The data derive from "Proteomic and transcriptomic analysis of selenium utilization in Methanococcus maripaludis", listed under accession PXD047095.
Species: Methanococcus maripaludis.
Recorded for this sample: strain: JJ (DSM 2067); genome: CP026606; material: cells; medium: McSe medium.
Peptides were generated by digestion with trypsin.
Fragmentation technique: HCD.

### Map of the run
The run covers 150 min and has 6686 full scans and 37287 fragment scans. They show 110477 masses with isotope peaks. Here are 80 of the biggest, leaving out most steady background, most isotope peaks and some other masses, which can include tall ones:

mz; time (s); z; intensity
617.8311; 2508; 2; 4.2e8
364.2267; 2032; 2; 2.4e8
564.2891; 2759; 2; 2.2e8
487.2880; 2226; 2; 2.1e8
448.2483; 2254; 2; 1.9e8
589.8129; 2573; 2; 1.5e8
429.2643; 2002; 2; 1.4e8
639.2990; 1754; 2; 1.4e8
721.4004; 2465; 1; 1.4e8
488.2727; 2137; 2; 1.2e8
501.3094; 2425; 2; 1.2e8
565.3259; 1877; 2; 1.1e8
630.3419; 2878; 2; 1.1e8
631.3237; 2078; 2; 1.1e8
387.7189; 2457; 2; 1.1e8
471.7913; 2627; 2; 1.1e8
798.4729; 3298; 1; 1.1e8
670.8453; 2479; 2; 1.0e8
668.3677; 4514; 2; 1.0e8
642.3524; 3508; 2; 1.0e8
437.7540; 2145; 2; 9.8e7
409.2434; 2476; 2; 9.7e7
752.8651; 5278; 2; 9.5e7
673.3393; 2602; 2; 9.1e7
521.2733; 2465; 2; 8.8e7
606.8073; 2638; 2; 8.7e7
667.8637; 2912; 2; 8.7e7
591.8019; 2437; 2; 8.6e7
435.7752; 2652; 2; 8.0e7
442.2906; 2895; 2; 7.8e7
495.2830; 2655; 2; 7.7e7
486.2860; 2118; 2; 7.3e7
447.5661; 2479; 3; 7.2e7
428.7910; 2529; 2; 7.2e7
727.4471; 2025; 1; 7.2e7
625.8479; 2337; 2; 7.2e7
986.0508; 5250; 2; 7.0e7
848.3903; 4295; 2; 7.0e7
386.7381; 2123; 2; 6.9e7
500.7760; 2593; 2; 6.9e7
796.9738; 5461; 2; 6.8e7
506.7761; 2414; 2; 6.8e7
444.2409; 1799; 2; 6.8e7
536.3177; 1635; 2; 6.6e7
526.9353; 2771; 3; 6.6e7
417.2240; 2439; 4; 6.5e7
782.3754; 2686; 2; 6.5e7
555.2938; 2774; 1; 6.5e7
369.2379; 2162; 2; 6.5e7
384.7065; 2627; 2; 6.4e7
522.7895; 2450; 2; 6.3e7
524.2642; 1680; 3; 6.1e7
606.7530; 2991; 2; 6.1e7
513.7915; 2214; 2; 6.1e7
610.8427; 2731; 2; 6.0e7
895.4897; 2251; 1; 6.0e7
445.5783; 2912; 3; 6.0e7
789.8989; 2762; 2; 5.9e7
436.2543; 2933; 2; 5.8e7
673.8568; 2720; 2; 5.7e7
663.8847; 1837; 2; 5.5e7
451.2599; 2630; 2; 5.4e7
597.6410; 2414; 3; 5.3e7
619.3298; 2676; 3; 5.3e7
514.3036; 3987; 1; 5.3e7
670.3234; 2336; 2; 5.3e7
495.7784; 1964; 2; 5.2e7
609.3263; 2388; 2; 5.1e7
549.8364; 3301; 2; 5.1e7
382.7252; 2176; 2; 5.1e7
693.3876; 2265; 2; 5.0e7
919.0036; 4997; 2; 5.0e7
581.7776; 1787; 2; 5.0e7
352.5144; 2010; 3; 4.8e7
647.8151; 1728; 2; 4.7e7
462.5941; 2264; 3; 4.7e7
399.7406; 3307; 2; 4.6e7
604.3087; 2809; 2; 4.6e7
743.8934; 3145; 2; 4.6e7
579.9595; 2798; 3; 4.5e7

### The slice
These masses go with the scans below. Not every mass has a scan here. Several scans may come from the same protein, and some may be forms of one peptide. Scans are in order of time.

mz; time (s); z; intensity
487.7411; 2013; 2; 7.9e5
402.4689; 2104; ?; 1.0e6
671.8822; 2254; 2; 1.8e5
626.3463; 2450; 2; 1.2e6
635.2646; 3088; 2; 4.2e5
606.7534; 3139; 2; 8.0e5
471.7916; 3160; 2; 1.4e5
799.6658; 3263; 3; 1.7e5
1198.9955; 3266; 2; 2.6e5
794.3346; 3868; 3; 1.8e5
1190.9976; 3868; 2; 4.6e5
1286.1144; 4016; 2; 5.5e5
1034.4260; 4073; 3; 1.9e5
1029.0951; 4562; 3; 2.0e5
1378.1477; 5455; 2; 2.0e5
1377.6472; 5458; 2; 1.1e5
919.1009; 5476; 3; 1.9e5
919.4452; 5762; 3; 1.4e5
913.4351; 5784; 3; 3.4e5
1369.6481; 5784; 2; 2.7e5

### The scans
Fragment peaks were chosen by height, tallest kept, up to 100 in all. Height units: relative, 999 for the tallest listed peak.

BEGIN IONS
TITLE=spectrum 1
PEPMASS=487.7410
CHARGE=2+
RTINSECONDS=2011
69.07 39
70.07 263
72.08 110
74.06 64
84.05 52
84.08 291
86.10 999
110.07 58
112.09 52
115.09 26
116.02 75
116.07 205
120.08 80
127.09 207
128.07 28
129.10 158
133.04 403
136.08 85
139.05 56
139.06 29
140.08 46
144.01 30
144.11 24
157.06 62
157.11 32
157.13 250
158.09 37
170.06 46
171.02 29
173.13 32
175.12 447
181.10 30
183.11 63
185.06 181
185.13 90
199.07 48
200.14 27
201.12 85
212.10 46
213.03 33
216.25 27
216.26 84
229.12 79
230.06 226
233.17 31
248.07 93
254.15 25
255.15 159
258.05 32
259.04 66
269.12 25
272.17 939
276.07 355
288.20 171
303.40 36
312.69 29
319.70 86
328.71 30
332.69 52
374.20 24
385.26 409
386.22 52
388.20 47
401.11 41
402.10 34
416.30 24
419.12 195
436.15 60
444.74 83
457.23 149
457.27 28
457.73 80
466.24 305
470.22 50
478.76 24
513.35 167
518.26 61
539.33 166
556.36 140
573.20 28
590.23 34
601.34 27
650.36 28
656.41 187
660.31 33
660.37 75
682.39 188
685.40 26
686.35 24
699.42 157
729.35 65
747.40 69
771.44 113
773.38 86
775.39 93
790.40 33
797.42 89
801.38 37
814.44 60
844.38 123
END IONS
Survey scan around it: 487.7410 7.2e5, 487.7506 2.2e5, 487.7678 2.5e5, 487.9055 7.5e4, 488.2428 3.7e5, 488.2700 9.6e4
Proposed peptides:
1. C(cam)DE(cam)KIPR | 75%
2. something unlisted | 25%
Protein: F420-dependent formate dehydrogenase 1 subunit beta (fdhB1, Q6LXQ2), if the peptide is right
Peak labels: 70.07 [imm. P] | 84.08 [imm. K-NH3] | 86.10 [imm. L/I] | 112.09 [imm. R-NH3] | 133.04 [a1+] | 157.11 [y1-H2O+] | 158.09 [y1-NH3+] | 175.12 [y1+] | 248.07 [a2+] | 255.15 [y2-NH3+] | 258.05 [b2-H2O+] | 272.17 [y2+] | 276.07 [b2+] | 385.26 [y3+] | 513.35 [y4+] | 573.20 [b4-NH3+] | 590.23 [b4+] | 682.39 [y5-NH3+] | 699.42 [y5+] | 797.42 [y6-NH3+] | 814.44 [y6+]

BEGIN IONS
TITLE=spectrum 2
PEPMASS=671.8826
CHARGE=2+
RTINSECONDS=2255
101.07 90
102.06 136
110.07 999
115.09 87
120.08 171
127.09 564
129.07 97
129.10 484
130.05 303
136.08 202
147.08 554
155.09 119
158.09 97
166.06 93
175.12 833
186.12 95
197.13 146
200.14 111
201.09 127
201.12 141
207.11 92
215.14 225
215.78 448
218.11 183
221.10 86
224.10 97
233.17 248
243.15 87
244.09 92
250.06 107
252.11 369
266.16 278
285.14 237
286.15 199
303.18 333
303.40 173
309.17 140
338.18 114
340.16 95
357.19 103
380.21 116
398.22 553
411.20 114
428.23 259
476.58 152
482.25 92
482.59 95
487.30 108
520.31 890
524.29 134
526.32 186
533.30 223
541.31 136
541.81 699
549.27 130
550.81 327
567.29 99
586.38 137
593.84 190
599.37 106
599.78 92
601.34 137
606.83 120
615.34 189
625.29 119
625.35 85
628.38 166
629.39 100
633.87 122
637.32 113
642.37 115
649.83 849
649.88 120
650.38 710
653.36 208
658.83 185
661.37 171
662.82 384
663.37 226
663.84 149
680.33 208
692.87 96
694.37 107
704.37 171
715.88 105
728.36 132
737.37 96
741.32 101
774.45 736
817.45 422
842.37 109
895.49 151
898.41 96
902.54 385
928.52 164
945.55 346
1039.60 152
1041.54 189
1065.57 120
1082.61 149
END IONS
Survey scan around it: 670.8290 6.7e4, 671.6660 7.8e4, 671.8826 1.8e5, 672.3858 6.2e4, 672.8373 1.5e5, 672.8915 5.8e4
Proposed peptides:
1. IFHKIQEK(carb)TR | 80%
2. something unlisted | 20%
Protein: F420-dependent formate dehydrogenase 1 subunit beta (fdhB1, Q6LXQ2), if the peptide is right
Peak labels: 101.07 [imm. Q] | 102.06 [imm. E] | 110.07 [imm. H] | 120.08 [imm. F] | 158.09 [y1-NH3+] | 175.12 [y1+] | 233.17 [a2+] | 243.15 [b2-H2O+] | 380.21 [b3-H2O+] | 398.22 [b3+] | 526.32 [b4+] | 533.30 [y8-NH3++] | 541.81 [y8++] | 606.83 [y9-NH3++] | 615.34 [y9++] | 663.37 [precursor-NH3++] | 704.37 [y5+] | 817.45 [y6+] | 928.52 [y7-NH3+] | 945.55 [y7+] | 1082.61 [y8+]

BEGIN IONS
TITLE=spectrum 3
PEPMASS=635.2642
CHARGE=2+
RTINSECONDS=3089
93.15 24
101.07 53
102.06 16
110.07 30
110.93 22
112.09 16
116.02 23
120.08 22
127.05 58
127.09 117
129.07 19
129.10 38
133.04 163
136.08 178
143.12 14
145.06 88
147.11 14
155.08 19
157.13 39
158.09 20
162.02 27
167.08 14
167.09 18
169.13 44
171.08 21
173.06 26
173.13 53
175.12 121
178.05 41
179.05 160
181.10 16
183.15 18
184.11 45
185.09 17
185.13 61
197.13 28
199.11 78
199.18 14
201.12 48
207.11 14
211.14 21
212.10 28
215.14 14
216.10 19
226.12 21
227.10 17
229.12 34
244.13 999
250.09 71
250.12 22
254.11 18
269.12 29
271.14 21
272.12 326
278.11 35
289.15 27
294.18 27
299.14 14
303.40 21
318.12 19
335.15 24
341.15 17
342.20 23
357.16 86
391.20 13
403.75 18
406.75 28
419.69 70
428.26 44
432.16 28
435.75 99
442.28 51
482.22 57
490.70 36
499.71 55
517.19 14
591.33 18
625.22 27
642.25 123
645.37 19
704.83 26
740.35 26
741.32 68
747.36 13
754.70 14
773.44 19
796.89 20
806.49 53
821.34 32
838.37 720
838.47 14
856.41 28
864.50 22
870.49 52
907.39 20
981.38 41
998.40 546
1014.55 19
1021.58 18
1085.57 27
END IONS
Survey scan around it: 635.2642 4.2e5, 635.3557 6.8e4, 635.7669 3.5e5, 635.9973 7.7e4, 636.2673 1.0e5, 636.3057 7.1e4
Proposed peptides:
1. (cam)-DVC(cam)PVC(cam)FC(cam)R | 50%
2. D(cam)VC(cam)PVC(cam)FC(cam)R | 35%
Protein: F420-dependent formate dehydrogenase 1 subunit beta (fdhB1, Q6LXQ2)
Peak labels (best match): 112.09 [imm. R-NH3] | 120.08 [imm. F] | 133.04 [imm. C(cam)] | 145.06 [a1+] | 158.09 [y1-NH3+] | 169.13 [internal PV-CO] | 173.06 [b1+] | 175.12 [y1+] | 197.13 [internal PV] | 244.13 [a2+] | 254.11 [b2-H2O+] | 272.12 [b2+] | 318.12 [y2-NH3+] | 335.15 [y2+] | 357.16 [internal VC(cam)P] | 419.69 [y6++] | 432.16 [b3+] | 482.22 [y3+] | 499.71 [y7++] | 517.19 [internal C(cam)PVC(cam)] | 625.22 [y4-NH3+] | 642.25 [y4+] | 741.32 [y5+] | 821.34 [y6-NH3+] | 838.37 [y6+] | 981.38 [y7-NH3+] | 998.40 [y7+]

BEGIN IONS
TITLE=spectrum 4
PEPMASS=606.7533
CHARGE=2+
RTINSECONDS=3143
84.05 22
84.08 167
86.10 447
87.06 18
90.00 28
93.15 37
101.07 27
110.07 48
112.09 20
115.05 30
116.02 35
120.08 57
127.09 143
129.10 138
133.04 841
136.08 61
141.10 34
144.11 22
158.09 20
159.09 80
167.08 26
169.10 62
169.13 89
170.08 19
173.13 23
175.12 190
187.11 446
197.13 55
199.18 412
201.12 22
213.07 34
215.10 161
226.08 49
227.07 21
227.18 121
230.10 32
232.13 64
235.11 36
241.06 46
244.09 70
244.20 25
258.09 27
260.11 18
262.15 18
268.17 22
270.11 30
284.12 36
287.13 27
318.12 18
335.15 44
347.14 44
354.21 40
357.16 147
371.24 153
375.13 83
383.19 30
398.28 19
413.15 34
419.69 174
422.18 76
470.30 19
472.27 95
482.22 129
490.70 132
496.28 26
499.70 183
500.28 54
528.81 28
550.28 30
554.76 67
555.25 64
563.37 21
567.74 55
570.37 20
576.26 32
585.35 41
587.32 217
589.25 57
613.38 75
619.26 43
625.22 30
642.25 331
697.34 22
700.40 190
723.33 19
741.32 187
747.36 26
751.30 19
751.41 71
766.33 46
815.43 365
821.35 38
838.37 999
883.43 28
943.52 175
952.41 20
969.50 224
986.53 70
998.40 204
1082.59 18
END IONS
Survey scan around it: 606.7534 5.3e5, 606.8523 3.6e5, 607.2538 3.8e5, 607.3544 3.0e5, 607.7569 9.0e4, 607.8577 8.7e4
Proposed peptides:
1. DVC(cam)PVC(cam)FC(cam)R | 99%
Protein: F420-dependent formate dehydrogenase 1 subunit beta (fdhB1, Q6LXQ2)
Peak labels: 112.09 [imm. R-NH3] | 120.08 [imm. F] | 133.04 [imm. C(cam)] | 158.09 [y1-NH3+] | 175.12 [y1+] | 187.11 [a2+] | 215.10 [b2+] | 318.12 [y2-NH3+] | 335.15 [y2+] | 347.14 [a3+] | 357.16 [internal VC(cam)P] | 375.13 [b3+] | 419.69 [y6++] | 482.22 [y3+] | 499.70 [y7++] | 625.22 [y4-NH3+] | 642.25 [y4+] | 741.32 [y5+] | 821.35 [y6-NH3+] | 838.37 [y6+] | 998.40 [y7+]

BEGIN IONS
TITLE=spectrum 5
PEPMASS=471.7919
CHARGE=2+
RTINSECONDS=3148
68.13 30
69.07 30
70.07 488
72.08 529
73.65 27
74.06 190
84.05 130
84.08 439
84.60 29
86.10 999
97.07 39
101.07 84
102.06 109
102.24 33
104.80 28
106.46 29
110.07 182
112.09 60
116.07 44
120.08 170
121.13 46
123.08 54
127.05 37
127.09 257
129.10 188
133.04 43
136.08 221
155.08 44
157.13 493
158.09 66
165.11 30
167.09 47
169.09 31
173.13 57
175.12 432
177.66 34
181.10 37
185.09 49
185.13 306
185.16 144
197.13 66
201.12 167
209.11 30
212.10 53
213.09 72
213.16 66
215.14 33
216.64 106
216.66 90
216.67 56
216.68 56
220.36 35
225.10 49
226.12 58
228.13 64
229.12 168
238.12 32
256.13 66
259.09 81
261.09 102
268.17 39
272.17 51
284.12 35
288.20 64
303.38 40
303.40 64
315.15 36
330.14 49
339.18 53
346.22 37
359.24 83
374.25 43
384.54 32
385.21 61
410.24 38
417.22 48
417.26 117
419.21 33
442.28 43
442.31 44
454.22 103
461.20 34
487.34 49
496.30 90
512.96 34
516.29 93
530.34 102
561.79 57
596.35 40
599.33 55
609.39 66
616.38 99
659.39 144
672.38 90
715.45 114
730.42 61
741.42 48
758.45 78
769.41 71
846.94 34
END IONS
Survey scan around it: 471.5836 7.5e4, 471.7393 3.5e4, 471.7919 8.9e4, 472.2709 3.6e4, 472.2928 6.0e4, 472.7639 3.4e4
Proposed peptides:
1. AIVELAK(carb)R | 90%
Protein: F420-dependent formate dehydrogenase 1 subunit beta (fdhB1, Q6LXQ2)
Peak labels: 72.08 [imm. V] | 84.05 [imm. E-H2O] | 86.10 [imm. L/I] | 102.06 [imm. E] | 112.09 [imm. R-NH3] | 157.13 [a2+] | 158.09 [y1-NH3+] | 175.12 [y1+] | 185.13 [b2+] | 346.22 [y2+] | 417.26 [y3+] | 530.34 [y4+] | 659.39 [y5+] | 758.45 [y6+]

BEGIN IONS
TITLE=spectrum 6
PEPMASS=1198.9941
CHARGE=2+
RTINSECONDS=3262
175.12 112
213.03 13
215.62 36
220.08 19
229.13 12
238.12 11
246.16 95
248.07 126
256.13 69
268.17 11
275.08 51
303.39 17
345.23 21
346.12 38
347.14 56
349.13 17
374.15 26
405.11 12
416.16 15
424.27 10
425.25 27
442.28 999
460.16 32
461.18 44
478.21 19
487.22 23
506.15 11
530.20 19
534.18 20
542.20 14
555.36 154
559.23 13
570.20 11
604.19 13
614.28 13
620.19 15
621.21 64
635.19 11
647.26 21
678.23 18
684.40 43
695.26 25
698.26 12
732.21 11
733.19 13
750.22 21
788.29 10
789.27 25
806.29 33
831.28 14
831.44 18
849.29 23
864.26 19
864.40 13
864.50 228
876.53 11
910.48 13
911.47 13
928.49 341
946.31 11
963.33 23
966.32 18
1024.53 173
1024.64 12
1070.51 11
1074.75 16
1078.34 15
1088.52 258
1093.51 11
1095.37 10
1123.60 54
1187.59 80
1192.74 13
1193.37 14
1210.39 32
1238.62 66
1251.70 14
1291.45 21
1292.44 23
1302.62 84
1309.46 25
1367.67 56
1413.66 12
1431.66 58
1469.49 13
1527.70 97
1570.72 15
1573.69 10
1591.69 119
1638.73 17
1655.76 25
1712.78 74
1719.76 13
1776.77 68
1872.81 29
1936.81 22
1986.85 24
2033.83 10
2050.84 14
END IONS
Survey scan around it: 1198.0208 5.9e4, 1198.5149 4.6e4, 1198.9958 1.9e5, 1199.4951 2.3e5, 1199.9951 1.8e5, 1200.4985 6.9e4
Proposed peptides:
1. SC(cam)VNC(cam)GQC(cam)EDVC(cam)PM(ox)EIPVAR | 99%
Protein: F420-dependent formate dehydrogenase 1 subunit beta (fdhB1, Q6LXQ2)
Peak labels: 175.12 [y1+] | 220.08 [a2+] | 229.13 [y2-NH3+] | 246.16 [y2+] | 248.07 [b2+] | 268.17 [internal PVA] | 275.08 [internal NC(cam)] | 345.23 [y3+] | 346.12 [internal C(cam)GQ] | 347.14 [b3+] | 374.15 [internal C(cam)VN] | 405.11 [internal C(cam)ED] | 424.27 [y4-H2O+] | 425.25 [y4-NH3+] | 442.28 [y4+] | 460.16 [internal NC(cam)GQ] | 461.18 [b4+] | 487.22 [internal PM(ox)EI] | 506.15 [internal C(cam)GQC(cam)] | 555.36 [y5+] | 604.19 [b5-NH3+] | 621.21 [b5+] | 678.23 [b6+] | 684.40 [y6+] | 788.29 [b7-H2O+] | 789.27 [b7-NH3+] | 806.29 [b7+] | 831.44 [y7+] | 864.50 [y8-CH4SO+] | 910.48 [y8-H2O+] | 911.47 [y8-NH3+] | 928.49 [y8+] | 966.32 [b8+] | 1024.53 [y9-CH4SO+] | 1070.51 [y9-H2O+] | 1078.34 [b9-NH3+] | 1088.52 [y9+] | 1095.37 [b9+] | 1123.60 [y10-CH4SO+] | 1187.59 [y10+] | 1193.37 [b10-NH3+] | 1210.39 [b10+] | 1238.62 [y11-CH4SO+] | 1291.45 [b11-H2O+] | 1292.44 [b11-NH3+] | 1302.62 [y11+] | 1309.46 [b11+] | 1367.67 [y12-CH4SO+] | 1413.66 [y12-H2O+] | 1431.66 [y12+] | 1469.49 [b12+] | 1527.70 [y13-CH4SO+] | 1573.69 [y13-H2O+] | 1591.69 [y13+] | 1655.76 [y14-CH4SO+] | 1712.78 [y15-CH4SO+] | 1719.76 [y14+] | 1776.77 [y15+] | 1872.81 [y16-CH4SO+] | 1936.81 [y16+] | 1986.85 [y17-CH4SO+] | 2033.83 [y17-NH3+] | 2050.84 [y17+]

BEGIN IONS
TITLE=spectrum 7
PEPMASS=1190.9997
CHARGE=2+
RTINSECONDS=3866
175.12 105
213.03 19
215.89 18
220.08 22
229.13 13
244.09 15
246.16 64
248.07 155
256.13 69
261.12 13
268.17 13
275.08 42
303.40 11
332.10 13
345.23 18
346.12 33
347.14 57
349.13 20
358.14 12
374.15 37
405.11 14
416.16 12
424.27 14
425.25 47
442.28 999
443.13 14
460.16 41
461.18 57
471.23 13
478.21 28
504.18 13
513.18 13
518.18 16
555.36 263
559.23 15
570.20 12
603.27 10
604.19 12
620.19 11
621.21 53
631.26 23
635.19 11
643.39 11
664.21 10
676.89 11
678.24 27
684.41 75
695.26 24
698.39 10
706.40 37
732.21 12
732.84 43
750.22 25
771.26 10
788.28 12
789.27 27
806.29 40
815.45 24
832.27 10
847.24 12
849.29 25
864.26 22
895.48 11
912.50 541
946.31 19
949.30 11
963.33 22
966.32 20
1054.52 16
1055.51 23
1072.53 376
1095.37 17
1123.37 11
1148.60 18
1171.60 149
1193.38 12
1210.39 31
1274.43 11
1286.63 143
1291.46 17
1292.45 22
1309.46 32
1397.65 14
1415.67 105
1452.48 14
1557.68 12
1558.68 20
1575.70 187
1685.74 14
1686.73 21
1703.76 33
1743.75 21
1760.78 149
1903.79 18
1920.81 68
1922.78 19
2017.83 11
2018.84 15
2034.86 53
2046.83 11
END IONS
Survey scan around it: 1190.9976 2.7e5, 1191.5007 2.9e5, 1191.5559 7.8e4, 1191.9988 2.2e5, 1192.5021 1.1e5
Against scan 6, the neutral mass is about 15.99 Da lighter. The peaks in common include that scan's b10+, b11+, y1+, y2+, y3+, y4+, y5+ and y6+. Shifted by that mass: scan 6's y7+ to 815.45, y8+ to 912.50, y9+ to 1072.53, y10+ to 1171.60, y11+ to 1286.63.
Proposed peptides:
1. SC(cam)VNC(cam)GQC(cam)EDVC(cam)PMEIPVAR | 99%
Protein: F420-dependent formate dehydrogenase 1 subunit beta (fdhB1, Q6LXQ2)
Peak labels: 175.12 [y1+] | 220.08 [a2+] | 229.13 [y2-NH3+] | 246.16 [y2+] | 248.07 [b2+] | 268.17 [internal PVA] | 275.08 [internal NC(cam)] | 332.10 [internal NC(cam)G] | 345.23 [y3+] | 346.12 [internal C(cam)GQ] | 347.14 [b3+] | 358.14 [internal PME] | 374.15 [internal C(cam)VN] | 405.11 [internal C(cam)ED] | 424.27 [y4-H2O+] | 425.25 [y4-NH3+] | 442.28 [y4+] | 460.16 [internal NC(cam)GQ] | 461.18 [b4+] | 471.23 [internal PMEI] | 504.18 [internal C(cam)EDV] | 518.18 [internal C(cam)PME] | 555.36 [y5+] | 604.19 [b5-NH3+] | 621.21 [b5+] | 678.24 [b6+] | 684.41 [y6+] | 788.28 [b7-H2O+] | 789.27 [b7-NH3+] | 806.29 [b7+] | 815.45 [y7+] | 912.50 [y8+] | 949.30 [b8-NH3+] | 966.32 [b8+] | 1054.52 [y9-H2O+] | 1055.51 [y9-NH3+] | 1072.53 [y9+] | 1095.37 [b9+] | 1171.60 [y10+] | 1193.38 [b10-NH3+] | 1210.39 [b10+] | 1286.63 [y11+] | 1291.46 [b11-H2O+] | 1292.45 [b11-NH3+] | 1309.46 [b11+] | 1397.65 [y12-H2O+] | 1415.67 [y12+] | 1452.48 [b12-NH3+] | 1557.68 [y13-H2O+] | 1558.68 [y13-NH3+] | 1575.70 [y13+] | 1685.74 [y14-H2O+] | 1686.73 [y14-NH3+] | 1703.76 [y14+] | 1743.75 [y15-NH3+] | 1760.78 [y15+] | 1903.79 [y16-NH3+] | 1920.81 [y16+] | 2017.83 [y17-NH3+] | 2018.84 [y17-NH3+ isotope] | 2034.86 [y17+]

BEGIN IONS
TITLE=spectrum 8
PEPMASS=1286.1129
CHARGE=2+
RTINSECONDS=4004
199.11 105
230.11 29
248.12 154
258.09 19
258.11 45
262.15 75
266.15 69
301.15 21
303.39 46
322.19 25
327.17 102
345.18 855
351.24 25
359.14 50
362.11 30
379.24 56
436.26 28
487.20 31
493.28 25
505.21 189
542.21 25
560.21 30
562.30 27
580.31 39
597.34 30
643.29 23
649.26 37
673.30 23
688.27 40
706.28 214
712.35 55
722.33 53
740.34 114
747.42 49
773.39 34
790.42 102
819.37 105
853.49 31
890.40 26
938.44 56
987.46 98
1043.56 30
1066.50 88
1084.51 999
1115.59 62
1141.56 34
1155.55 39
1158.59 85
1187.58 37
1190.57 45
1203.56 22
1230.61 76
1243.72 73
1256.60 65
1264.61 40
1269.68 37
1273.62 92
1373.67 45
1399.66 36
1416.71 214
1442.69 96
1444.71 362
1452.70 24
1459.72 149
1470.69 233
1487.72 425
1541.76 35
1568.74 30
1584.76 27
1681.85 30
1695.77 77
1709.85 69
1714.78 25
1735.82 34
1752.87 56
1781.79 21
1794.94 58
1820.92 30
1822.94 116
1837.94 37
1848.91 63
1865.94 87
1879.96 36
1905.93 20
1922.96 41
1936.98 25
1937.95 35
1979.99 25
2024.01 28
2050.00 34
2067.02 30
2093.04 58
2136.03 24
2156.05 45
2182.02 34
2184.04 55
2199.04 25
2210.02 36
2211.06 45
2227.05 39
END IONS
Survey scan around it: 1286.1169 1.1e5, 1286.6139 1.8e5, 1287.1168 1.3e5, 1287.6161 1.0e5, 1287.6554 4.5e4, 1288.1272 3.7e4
Proposed peptides:
1. KELGYRPGVDDE(cam)APPALGGSC(cam)PTQ | 75%
2. something unlisted | 25%
Protein: F420-dependent formate dehydrogenase 1 subunit beta (fdhB1, Q6LXQ2), if the peptide is right
Peak labels: 199.11 [internal PT] | 230.11 [y2-H2O+] | 248.12 [y2+] | 258.09 [internal C(cam)P] | 258.11 [internal E(cam)A] | 266.15 [internal APP] | 327.17 [y3-H2O+] | 345.18 [y3+] | 359.14 [internal C(cam)PT] | 362.11 [internal GGSC(cam)] | 379.24 [internal PPAL] | 436.26 [internal PPALG] | 487.20 [y4-H2O+] | 493.28 [internal PPALGG] | 505.21 [y4+] | 649.26 [y6+] | 688.27 [y7-H2O+] | 706.28 [y7+] | 747.42 [b6+] | 819.37 [y8+] | 890.40 [y9+] | 987.46 [y10+] | 1066.50 [y11-H2O+] | 1084.51 [y11+] | 1115.59 [b10+] | 1155.55 [y12+] | 1230.61 [b11+] | 1399.66 [b12-NH3+] | 1459.72 [a13+] | 1470.69 [b13-NH3+] | 1487.72 [b13+] | 1584.76 [b14+] | 1735.82 [b16-NH3+] | 1752.87 [b16+] | 1837.94 [a17+] | 1848.91 [b17-NH3+] | 1865.94 [b17+] | 1905.93 [b18-NH3+] | 1922.96 [b18+] | 1979.99 [b19+] | 2050.00 [b20-NH3+] | 2067.02 [b20+] | 2199.04 [a21+] | 2210.02 [b21-NH3+] | 2227.05 [b21+]

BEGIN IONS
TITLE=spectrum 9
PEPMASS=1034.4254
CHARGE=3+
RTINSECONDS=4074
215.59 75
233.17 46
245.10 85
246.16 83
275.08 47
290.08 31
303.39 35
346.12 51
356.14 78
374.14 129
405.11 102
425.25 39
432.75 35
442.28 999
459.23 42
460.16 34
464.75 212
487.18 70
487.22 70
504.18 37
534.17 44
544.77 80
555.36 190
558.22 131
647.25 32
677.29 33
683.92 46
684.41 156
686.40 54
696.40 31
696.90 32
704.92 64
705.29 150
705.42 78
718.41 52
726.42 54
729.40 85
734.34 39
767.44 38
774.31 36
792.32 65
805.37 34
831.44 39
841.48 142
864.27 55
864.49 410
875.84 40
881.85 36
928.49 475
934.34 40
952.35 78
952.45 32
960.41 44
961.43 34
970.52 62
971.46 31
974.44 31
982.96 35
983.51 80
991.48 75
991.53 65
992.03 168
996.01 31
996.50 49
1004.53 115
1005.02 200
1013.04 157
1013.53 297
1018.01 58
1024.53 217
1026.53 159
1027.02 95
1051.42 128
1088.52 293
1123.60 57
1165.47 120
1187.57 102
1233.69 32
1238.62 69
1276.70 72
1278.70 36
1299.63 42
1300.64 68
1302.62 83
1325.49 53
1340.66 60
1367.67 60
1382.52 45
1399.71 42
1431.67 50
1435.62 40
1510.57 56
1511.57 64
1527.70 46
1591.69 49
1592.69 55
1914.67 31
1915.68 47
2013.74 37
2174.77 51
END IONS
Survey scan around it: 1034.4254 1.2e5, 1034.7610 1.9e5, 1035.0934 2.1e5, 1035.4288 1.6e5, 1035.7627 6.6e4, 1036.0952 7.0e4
Against scan 6, the neutral mass is about 704.28 Da heavier. Shared peaks include scan 6's y5+, y6+, y7+, y8+, y9+, y11+, y12+ and y13+. Moved by the same mass: scan 6's b2+ to 952.35 (b8+ here), b3+ to 1051.42 (b9+ here), b4+ to 1165.47 (b10+ here), b5+ to 1325.49 (b11+ here), b6+ to 1382.52 (b12+ here).
Proposed peptides:
1. MSHMAFSC(cam)VNC(cam)GQC(cam)EDVC(cam)PM(ox)EIPVAR | 99%
Protein: F420-dependent formate dehydrogenase 1 subunit beta (fdhB1, Q6LXQ2)
Peak labels: 245.10 [internal PM(ox)] | 246.16 [y2+] | 275.08 [internal NC(cam)] | 290.08 [internal C(cam)E] | 346.12 [internal C(cam)GQ] | 356.14 [b3+] | 374.14 [internal PM(ox)E] | 405.11 [internal C(cam)ED] | 425.25 [y4-NH3+] | 432.75 [y8-CH4SO++] | 442.28 [y4+] | 460.16 [internal NC(cam)GQ] | 464.75 [y8++] | 487.18 [b4+] | 487.22 [internal PM(ox)EI] | 504.18 [internal C(cam)EDV] | 534.17 [internal C(cam)PM(ox)E] | 544.77 [y9++] | 555.36 [y5+] | 558.22 [b5+] | 677.29 [a6+] | 684.41 [y6+] | 705.29 [b6+] | 767.44 [y7-CH4SO+] | 774.31 [b7-H2O+] | 792.32 [b7+] | 831.44 [y7+] | 864.49 [y8-CH4SO+] | 928.49 [y8+] | 934.34 [b8-H2O+] | 952.35 [b8+] | 1024.53 [y9-CH4SO+] | 1051.42 [b9+] | 1088.52 [y9+] | 1123.60 [y10-CH4SO+] | 1165.47 [b10+] | 1238.62 [y11-CH4SO+] | 1302.62 [y11+] | 1325.49 [b11+] | 1367.67 [y12-CH4SO+] | 1382.52 [b12+] | 1431.67 [y12+] | 1510.57 [b13+] | 1511.57 [b13+ isotope] | 1527.70 [y13-CH4SO+] | 1591.69 [y13+] | 1592.69 [y13+ isotope] | 1914.67 [b16+] | 1915.68 [b16+ isotope] | 2013.74 [b17+]

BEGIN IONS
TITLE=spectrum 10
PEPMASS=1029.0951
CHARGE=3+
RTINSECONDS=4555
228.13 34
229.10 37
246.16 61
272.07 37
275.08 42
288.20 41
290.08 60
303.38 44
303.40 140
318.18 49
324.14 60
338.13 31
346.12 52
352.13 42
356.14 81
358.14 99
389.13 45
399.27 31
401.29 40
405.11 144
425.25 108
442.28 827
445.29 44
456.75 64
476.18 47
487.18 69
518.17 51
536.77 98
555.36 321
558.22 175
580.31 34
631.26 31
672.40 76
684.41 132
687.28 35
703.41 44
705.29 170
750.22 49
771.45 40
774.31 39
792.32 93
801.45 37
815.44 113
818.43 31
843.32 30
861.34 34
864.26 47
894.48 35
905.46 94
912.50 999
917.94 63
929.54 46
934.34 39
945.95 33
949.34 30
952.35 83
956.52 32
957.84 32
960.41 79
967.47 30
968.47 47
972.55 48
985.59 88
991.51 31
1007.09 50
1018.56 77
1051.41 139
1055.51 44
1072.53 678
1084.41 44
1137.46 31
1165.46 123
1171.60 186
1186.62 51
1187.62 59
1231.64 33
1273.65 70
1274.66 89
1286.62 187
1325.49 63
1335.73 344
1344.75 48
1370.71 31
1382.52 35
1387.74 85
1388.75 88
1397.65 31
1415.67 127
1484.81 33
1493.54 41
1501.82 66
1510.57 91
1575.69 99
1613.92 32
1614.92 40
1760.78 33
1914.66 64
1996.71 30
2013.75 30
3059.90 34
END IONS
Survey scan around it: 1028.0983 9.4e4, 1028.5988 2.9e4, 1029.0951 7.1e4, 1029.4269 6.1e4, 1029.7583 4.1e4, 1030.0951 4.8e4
Compared with scan 9, this peptide measures about 15.99 Da lighter. Recurring here: scan 9's b12+, b13+, b16+, b17+, y2+, y4+, y5+ and y6+. Moved by the same mass, divided by the ion's charge: scan 9's y7+ to 815.44, y8+ to 912.50, y8++ to 456.75, y9+ to 1072.53, y9++ to 536.77.
Proposed peptides:
1. MSHMAFSC(cam)VNC(cam)GQC(cam)EDVC(cam)PMEIPVAR | 99%
Protein: F420-dependent formate dehydrogenase 1 subunit beta (fdhB1, Q6LXQ2)
Peak labels: 229.10 [internal PM] | 246.16 [y2+] | 272.07 [internal C(cam)E-H2O] | 275.08 [internal NC(cam)] | 290.08 [internal C(cam)E] | 338.13 [b3-H2O+] | 346.12 [internal C(cam)GQ] | 356.14 [b3+] | 358.14 [internal PME] | 389.13 [internal C(cam)PM] | 405.11 [internal C(cam)ED] | 425.25 [y4-NH3+] | 442.28 [y4+] | 456.75 [y8++] | 487.18 [b4+] | 518.17 [internal C(cam)PME] | 536.77 [y9++] | 555.36 [y5+] | 558.22 [b5+] | 684.41 [y6+] | 687.28 [b6-H2O+] | 705.29 [b6+] | 774.31 [b7-H2O+] | 792.32 [b7+] | 815.44 [y7+] | 894.48 [y8-H2O+] | 912.50 [y8+] | 934.34 [b8-H2O+] | 949.34 [b16-NH3++] | 952.35 [b8+] | 957.84 [b16++] | 1051.41 [b9+] | 1055.51 [y9-NH3+] | 1072.53 [y9+] | 1137.46 [a10+] | 1165.46 [b10+] | 1171.60 [y10+] | 1286.62 [y11+] | 1325.49 [b11+] | 1382.52 [b12+] | 1397.65 [y12-H2O+] | 1415.67 [y12+] | 1493.54 [b13-NH3+] | 1510.57 [b13+] | 1575.69 [y13+] | 1760.78 [y15+] | 1914.66 [b16+] | 1996.71 [b17-NH3+] | 2013.75 [b17+]

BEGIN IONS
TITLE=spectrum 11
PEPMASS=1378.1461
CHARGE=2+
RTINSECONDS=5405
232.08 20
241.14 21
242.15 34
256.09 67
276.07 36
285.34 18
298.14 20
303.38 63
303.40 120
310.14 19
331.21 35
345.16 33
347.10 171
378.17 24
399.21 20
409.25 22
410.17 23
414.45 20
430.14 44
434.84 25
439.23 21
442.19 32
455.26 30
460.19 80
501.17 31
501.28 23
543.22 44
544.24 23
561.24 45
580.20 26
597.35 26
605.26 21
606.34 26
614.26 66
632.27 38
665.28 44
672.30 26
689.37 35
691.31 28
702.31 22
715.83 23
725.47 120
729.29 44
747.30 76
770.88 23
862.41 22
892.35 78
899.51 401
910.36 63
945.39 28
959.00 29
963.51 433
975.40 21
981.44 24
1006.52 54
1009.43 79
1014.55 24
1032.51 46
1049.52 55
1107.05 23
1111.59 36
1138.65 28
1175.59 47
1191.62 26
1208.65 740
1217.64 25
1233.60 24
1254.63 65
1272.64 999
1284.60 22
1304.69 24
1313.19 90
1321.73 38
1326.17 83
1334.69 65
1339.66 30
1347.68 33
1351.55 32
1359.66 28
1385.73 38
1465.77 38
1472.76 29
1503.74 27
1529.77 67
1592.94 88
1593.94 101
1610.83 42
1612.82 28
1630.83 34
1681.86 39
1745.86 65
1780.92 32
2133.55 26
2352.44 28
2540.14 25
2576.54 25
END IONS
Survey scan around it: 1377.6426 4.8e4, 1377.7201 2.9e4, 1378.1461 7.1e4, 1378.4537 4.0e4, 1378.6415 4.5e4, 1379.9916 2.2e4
Proposed peptides:
1. DC(cam)ALTADYVDTGSIPPDPIM(ox)FQGVR at M+1 | 99%
Protein: a variant or close relative of F420-dependent formate dehydrogenase 1 subunit beta (fdhB1, Q6LXQ2)
Peak labels: 232.08 [internal C(cam)A] | 276.07 [b2+] | 310.14 [internal PPD] | 331.21 [y3+] | 345.16 [internal C(cam)AL] | 347.10 [b3+] | 378.17 [internal DYV] | 460.19 [b4+] | 543.22 [b5-H2O+] | 561.24 [b5+] | 606.34 [y5+] | 614.26 [b6-H2O+] | 632.27 [b6+] | 689.37 [y6-CH4SO+] | 729.29 [b7-H2O+] | 747.30 [b7+] | 892.35 [b8-H2O+] | 899.51 [y8-CH4SO+] | 910.36 [b8+] | 963.51 [y8+] | 981.44 [a9+] | 1009.43 [b9+] | 1111.59 [y10-CH4SO+] | 1175.59 [y10+] | 1208.65 [y11-CH4SO+] | 1254.63 [y11-H2O+] | 1272.64 [y11+] | 1321.73 [y12-CH4SO+] | 1351.55 [b13-H2O+] | 1385.73 [y12+] | 1472.76 [y13+] | 1529.77 [y14+] | 1612.82 [y15-H2O+] | 1630.83 [y15+] | 1681.86 [y16-CH4SO+] | 1745.86 [y16+] | 1780.92 [y17-CH4SO+]

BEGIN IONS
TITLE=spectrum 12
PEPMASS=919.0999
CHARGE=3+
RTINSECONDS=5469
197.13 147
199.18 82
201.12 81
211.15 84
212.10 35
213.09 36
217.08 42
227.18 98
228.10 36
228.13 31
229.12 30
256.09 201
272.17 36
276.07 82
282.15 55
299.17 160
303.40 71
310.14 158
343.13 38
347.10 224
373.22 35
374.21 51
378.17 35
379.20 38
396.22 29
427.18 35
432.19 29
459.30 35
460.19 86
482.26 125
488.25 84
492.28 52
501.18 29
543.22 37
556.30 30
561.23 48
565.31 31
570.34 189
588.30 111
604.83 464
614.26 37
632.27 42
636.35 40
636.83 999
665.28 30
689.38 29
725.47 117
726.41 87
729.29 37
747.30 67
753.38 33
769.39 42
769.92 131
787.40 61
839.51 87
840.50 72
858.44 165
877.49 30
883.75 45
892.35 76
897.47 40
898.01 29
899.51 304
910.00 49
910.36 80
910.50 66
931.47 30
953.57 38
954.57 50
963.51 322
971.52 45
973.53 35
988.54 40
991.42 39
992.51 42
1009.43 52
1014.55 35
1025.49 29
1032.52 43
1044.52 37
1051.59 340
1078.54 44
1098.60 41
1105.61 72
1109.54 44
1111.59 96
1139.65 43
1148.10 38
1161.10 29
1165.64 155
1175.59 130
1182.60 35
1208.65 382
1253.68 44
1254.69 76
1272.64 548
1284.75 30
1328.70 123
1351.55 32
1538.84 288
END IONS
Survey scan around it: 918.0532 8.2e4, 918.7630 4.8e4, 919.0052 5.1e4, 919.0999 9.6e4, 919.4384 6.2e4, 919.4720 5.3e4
Proposed peptides:
1. DC(cam)ALTADYVDTGSIPPDPIM(ox)FQGVR at M+1 | 99%
Protein: a variant or close relative of F420-dependent formate dehydrogenase 1 subunit beta (fdhB1, Q6LXQ2)
Peak labels: 276.07 [b2+] | 310.14 [internal PPD] | 347.10 [b3+] | 378.17 [internal DYV] | 432.19 [a4+] | 460.19 [b4+] | 482.26 [y8++] | 543.22 [b5-H2O+] | 556.30 [y10-CH4SO++] | 561.23 [b5+] | 588.30 [y10++] | 604.83 [y11-CH4SO++] | 614.26 [b6-H2O+] | 632.27 [b6+] | 636.83 [y11++] | 689.38 [y6-CH4SO+] | 729.29 [b7-H2O+] | 747.30 [b7+] | 753.38 [y6+] | 892.35 [b8-H2O+] | 899.51 [y8-CH4SO+] | 910.36 [b8+] | 963.51 [y8+] | 991.42 [b9-H2O+] | 1009.43 [b9+] | 1078.54 [y9+] | 1111.59 [y10-CH4SO+] | 1175.59 [y10+] | 1208.65 [y11-CH4SO+] | 1272.64 [y11+] | 1351.55 [b13-H2O+]

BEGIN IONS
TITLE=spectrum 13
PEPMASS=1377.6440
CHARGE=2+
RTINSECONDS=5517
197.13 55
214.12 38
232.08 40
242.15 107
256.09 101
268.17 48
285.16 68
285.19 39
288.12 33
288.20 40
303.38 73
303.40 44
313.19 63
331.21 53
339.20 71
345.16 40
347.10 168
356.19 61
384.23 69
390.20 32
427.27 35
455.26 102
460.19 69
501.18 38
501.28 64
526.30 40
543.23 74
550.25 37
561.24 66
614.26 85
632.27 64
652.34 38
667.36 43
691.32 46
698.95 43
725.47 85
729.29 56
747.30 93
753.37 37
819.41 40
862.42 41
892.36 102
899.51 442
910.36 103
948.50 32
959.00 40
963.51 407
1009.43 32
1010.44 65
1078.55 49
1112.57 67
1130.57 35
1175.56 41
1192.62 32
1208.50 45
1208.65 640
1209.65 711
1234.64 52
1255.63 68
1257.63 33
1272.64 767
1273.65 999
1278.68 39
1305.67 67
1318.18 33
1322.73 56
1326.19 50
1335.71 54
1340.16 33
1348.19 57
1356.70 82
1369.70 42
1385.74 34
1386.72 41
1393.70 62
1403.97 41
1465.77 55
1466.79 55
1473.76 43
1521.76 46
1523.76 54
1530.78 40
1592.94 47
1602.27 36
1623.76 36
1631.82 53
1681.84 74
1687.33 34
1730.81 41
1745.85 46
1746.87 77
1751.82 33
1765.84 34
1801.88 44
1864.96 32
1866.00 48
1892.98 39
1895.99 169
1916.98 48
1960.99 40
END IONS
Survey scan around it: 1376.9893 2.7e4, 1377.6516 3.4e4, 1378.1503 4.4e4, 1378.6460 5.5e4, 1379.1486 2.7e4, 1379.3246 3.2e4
Proposed peptides:
1. DC(cam)ALTADYVDTGSIPPDPIM(ox)FQGVR | 99%
Protein: a variant or close relative of F420-dependent formate dehydrogenase 1 subunit beta (fdhB1, Q6LXQ2)
Peak labels: 285.16 [internal QGV] | 288.12 [internal TAD] | 331.21 [y3+] | 345.16 [internal C(cam)AL] | 347.10 [b3+] | 460.19 [b4+] | 543.23 [b5-H2O+] | 561.24 [b5+] | 614.26 [b6-H2O+] | 632.27 [b6+] | 729.29 [b7-H2O+] | 747.30 [b7+] | 753.37 [y6+] | 892.36 [b8-H2O+] | 899.51 [y8-CH4SO+] | 910.36 [b8+] | 963.51 [y8+] | 1009.43 [b9+] | 1078.55 [y9+] | 1208.65 [y11-CH4SO+] | 1209.65 [y11-CH4SO+ isotope] | 1272.64 [y11+] | 1273.65 [y11+ isotope] | 1385.74 [y12+] | 1745.85 [y16+] | 1746.87 [y16+ isotope]

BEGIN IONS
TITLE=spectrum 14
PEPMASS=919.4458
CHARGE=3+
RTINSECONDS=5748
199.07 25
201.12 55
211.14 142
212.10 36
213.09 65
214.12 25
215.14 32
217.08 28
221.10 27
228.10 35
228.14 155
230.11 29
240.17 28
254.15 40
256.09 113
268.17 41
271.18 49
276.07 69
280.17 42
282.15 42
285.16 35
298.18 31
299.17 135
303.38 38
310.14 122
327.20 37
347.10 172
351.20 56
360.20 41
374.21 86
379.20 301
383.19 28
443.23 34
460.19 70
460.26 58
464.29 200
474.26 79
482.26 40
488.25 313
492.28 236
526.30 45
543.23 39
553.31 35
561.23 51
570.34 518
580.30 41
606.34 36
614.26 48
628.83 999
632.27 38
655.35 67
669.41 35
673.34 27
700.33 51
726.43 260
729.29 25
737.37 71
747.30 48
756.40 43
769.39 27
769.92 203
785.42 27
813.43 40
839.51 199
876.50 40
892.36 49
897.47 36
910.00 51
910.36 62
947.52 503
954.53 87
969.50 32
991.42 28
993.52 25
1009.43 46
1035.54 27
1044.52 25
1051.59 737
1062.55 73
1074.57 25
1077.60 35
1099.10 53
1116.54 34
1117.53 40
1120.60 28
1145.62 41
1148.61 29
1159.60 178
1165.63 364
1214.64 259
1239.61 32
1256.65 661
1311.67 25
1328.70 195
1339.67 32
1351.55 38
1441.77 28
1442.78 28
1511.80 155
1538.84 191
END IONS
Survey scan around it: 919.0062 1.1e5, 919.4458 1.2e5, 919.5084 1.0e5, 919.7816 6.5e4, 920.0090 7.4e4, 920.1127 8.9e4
Proposed peptides:
1. DC(cam)ALTADYVDTGSIP(ox)PDPIMFQGVR at M+2 | 90%
Protein: a variant or close relative of F420-dependent formate dehydrogenase 1 subunit beta (fdhB1, Q6LXQ2)
Peak labels: 276.07 [b2+] | 347.10 [b3+] | 460.19 [b4+] | 474.26 [y8++] | 543.23 [b5-H2O+] | 561.23 [b5+] | 580.30 [y10++] | 606.34 [y5+] | 614.26 [b6-H2O+] | 632.27 [b6+] | 729.29 [b7-H2O+] | 737.37 [y6+] | 747.30 [b7+] | 892.36 [b8-H2O+] | 910.36 [b8+] | 947.52 [y8+] | 991.42 [b9-H2O+] | 1009.43 [b9+] | 1044.52 [y9-H2O+] | 1062.55 [y9+] | 1159.60 [y10+] | 1351.55 [b13-H2O+]

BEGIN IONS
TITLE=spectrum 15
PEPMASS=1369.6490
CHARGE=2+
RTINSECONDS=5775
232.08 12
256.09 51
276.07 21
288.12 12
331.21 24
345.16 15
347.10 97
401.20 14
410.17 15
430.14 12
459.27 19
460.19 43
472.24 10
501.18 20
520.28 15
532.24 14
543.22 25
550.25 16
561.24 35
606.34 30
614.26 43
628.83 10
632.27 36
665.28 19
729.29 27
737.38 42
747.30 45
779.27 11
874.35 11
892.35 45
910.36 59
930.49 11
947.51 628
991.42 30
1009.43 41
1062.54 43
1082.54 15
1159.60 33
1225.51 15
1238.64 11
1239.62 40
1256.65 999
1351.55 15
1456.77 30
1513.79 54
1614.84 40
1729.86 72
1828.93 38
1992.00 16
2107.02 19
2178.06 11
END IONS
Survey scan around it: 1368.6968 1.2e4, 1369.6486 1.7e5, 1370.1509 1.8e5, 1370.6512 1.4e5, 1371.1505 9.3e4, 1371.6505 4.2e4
Compared with scan 13, the neutral mass is about 15.99 Da lighter. Recurring here: scan 13's b3+, b4+, b5+, b6+, b7+, b8+, b9+ and y3+. Shifted by that mass: that scan's y6+ to 737.38, y8+ to 947.51, y9+ to 1062.54, y11+ to 1256.65, y16+ to 1729.86.
Proposed peptides:
1. DC(cam)ALTADYVDTGSIPPDPIMFQGVR | 99%
Protein: a variant or close relative of F420-dependent formate dehydrogenase 1 subunit beta (fdhB1, Q6LXQ2)
Peak labels: 232.08 [internal C(cam)A] | 276.07 [b2+] | 288.12 [internal TAD] | 331.21 [y3+] | 345.16 [internal C(cam)AL] | 347.10 [b3+] | 401.20 [internal LTAD] | 459.27 [y4+] | 460.19 [b4+] | 520.28 [internal PPDPI] | 543.22 [b5-H2O+] | 561.24 [b5+] | 606.34 [y5+] | 614.26 [b6-H2O+] | 632.27 [b6+] | 729.29 [b7-H2O+] | 737.38 [y6+] | 747.30 [b7+] | 892.35 [b8-H2O+] | 910.36 [b8+] | 930.49 [y8-NH3+] | 947.51 [y8+] | 991.42 [b9-H2O+] | 1009.43 [b9+] | 1062.54 [y9+] | 1159.60 [y10+] | 1225.51 [b11+] | 1238.64 [y11-H2O+] | 1239.62 [y11-NH3+] | 1256.65 [y11+] | 1351.55 [b13-H2O+] | 1456.77 [y13+] | 1513.79 [y14+] | 1614.84 [y15+] | 1729.86 [y16+] | 1828.93 [y17+] | 1992.00 [y18+] | 2107.02 [y19+] | 2178.06 [y20+]

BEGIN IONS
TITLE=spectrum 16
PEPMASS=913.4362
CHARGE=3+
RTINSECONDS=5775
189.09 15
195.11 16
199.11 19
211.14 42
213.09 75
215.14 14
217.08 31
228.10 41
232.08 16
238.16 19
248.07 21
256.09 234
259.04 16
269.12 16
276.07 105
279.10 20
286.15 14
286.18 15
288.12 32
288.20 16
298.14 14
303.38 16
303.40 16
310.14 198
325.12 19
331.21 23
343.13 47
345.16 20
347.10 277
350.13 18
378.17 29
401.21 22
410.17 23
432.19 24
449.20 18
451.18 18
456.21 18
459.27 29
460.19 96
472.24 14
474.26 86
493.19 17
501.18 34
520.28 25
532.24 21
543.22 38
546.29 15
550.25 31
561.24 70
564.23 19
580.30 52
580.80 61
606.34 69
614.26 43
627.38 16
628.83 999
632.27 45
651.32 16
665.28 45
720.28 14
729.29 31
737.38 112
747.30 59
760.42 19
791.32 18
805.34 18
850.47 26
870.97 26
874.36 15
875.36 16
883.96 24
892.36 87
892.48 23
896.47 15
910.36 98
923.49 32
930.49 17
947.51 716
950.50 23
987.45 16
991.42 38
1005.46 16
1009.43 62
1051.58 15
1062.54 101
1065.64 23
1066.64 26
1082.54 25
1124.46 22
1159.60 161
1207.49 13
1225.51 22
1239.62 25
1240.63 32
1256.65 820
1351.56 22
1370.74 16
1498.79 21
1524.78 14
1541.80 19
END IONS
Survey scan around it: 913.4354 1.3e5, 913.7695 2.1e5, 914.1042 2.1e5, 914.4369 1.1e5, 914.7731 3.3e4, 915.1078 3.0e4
Same neutral mass as scan 15, in a different charge state and at about the same time. Recurring here: scan 15's y3+, y4+, y5+, y6+, y8+, y9+, y10+ and y11+.
Proposed peptides:
1. DC(cam)ALTADYVDTGSIPPDPIMFQGVR | 99%
Protein: a variant or close relative of F420-dependent formate dehydrogenase 1 subunit beta (fdhB1, Q6LXQ2)
Peak labels: 189.09 [internal DT-CO] | 195.11 [internal PP] | 211.14 [internal IP] | 213.09 [internal PD] | 215.14 [internal LT] | 217.08 [internal DT] | 232.08 [internal C(cam)A] | 248.07 [a2+] | 276.07 [b2+] | 279.10 [internal DY] | 286.18 [internal ALT] | 288.12 [internal TAD] | 310.14 [internal PPD] | 331.21 [y3+] | 345.16 [internal C(cam)AL] | 347.10 [b3+] | 350.13 [internal ADY] | 378.17 [internal DYV] | 401.21 [internal LTAD] | 432.19 [a4+] | 449.20 [internal ADYV] | 451.18 [internal TADY] | 459.27 [y4+] | 460.19 [b4+] | 474.26 [y8++] | 493.19 [internal DYVD] | 520.28 [internal PPDPI] | 543.22 [b5-H2O+] | 561.24 [b5+] | 580.30 [y10++] | 580.80 [y10++ isotope] | 606.34 [y5+] | 614.26 [b6-H2O+] | 628.83 [y11++] | 632.27 [b6+] | 651.32 [internal PPDPIM] | 729.29 [b7-H2O+] | 737.38 [y6+] | 747.30 [b7+] | 850.47 [y7+] | 892.36 [b8-H2O+] | 910.36 [b8+] | 930.49 [y8-NH3+] | 947.51 [y8+] | 991.42 [b9-H2O+] | 1009.43 [b9+] | 1062.54 [y9+] | 1124.46 [b10+] | 1159.60 [y10+] | 1207.49 [b11-H2O+] | 1225.51 [b11+] | 1239.62 [y11-NH3+] | 1240.63 [y11-NH3+ isotope] | 1256.65 [y11+] | 1351.56 [b13-H2O+]

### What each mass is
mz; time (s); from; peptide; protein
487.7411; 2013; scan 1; C(cam)DE(cam)KIPR (uncertain); fdhB1, if the peptide is right
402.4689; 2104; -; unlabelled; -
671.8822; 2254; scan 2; IFHKIQEK(carb)TR (uncertain); fdhB1, if the peptide is right
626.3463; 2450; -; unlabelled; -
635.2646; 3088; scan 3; (cam)-DVC(cam)PVC(cam)FC(cam)R (site uncertain); fdhB1
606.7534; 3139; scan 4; DVC(cam)PVC(cam)FC(cam)R; fdhB1
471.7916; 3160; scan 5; AIVELAK(carb)R; fdhB1
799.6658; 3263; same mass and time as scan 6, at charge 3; SC(cam)VNC(cam)GQC(cam)EDVC(cam)PM(ox)EIPVAR; fdhB1
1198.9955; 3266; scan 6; SC(cam)VNC(cam)GQC(cam)EDVC(cam)PM(ox)EIPVAR; fdhB1
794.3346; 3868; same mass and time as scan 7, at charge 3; SC(cam)VNC(cam)GQC(cam)EDVC(cam)PMEIPVAR; fdhB1
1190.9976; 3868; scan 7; SC(cam)VNC(cam)GQC(cam)EDVC(cam)PMEIPVAR; fdhB1
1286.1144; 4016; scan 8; KELGYRPGVDDE(cam)APPALGGSC(cam)PTQ (uncertain); fdhB1, if the peptide is right
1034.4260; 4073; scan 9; MSHMAFSC(cam)VNC(cam)GQC(cam)EDVC(cam)PM(ox)EIPVAR; fdhB1
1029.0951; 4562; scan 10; MSHMAFSC(cam)VNC(cam)GQC(cam)EDVC(cam)PMEIPVAR; fdhB1
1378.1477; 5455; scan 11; DC(cam)ALTADYVDTGSIPPDPIM(ox)FQGVR at M+1; a variant or close relative of fdhB1
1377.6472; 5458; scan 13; DC(cam)ALTADYVDTGSIPPDPIM(ox)FQGVR; a variant or close relative of fdhB1
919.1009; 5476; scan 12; DC(cam)ALTADYVDTGSIPPDPIM(ox)FQGVR at M+1; a variant or close relative of fdhB1
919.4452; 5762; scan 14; DC(cam)ALTADYVDTGSIP(ox)PDPIMFQGVR at M+2; a variant or close relative of fdhB1
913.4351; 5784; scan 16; DC(cam)ALTADYVDTGSIPPDPIMFQGVR; a variant or close relative of fdhB1
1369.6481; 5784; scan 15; DC(cam)ALTADYVDTGSIPPDPIMFQGVR; a variant or close relative of fdhB1

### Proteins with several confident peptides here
- Scans 3, 4, 5, 6, 7, 9, 10, 11, 12, 13, 14, 15 and 16: 5 peptides of F420-dependent formate dehydrogenase 1 subunit beta (fdhB1, Q6LXQ2) or of its close relatives. Scans 1, 2 and 8 may belong here too.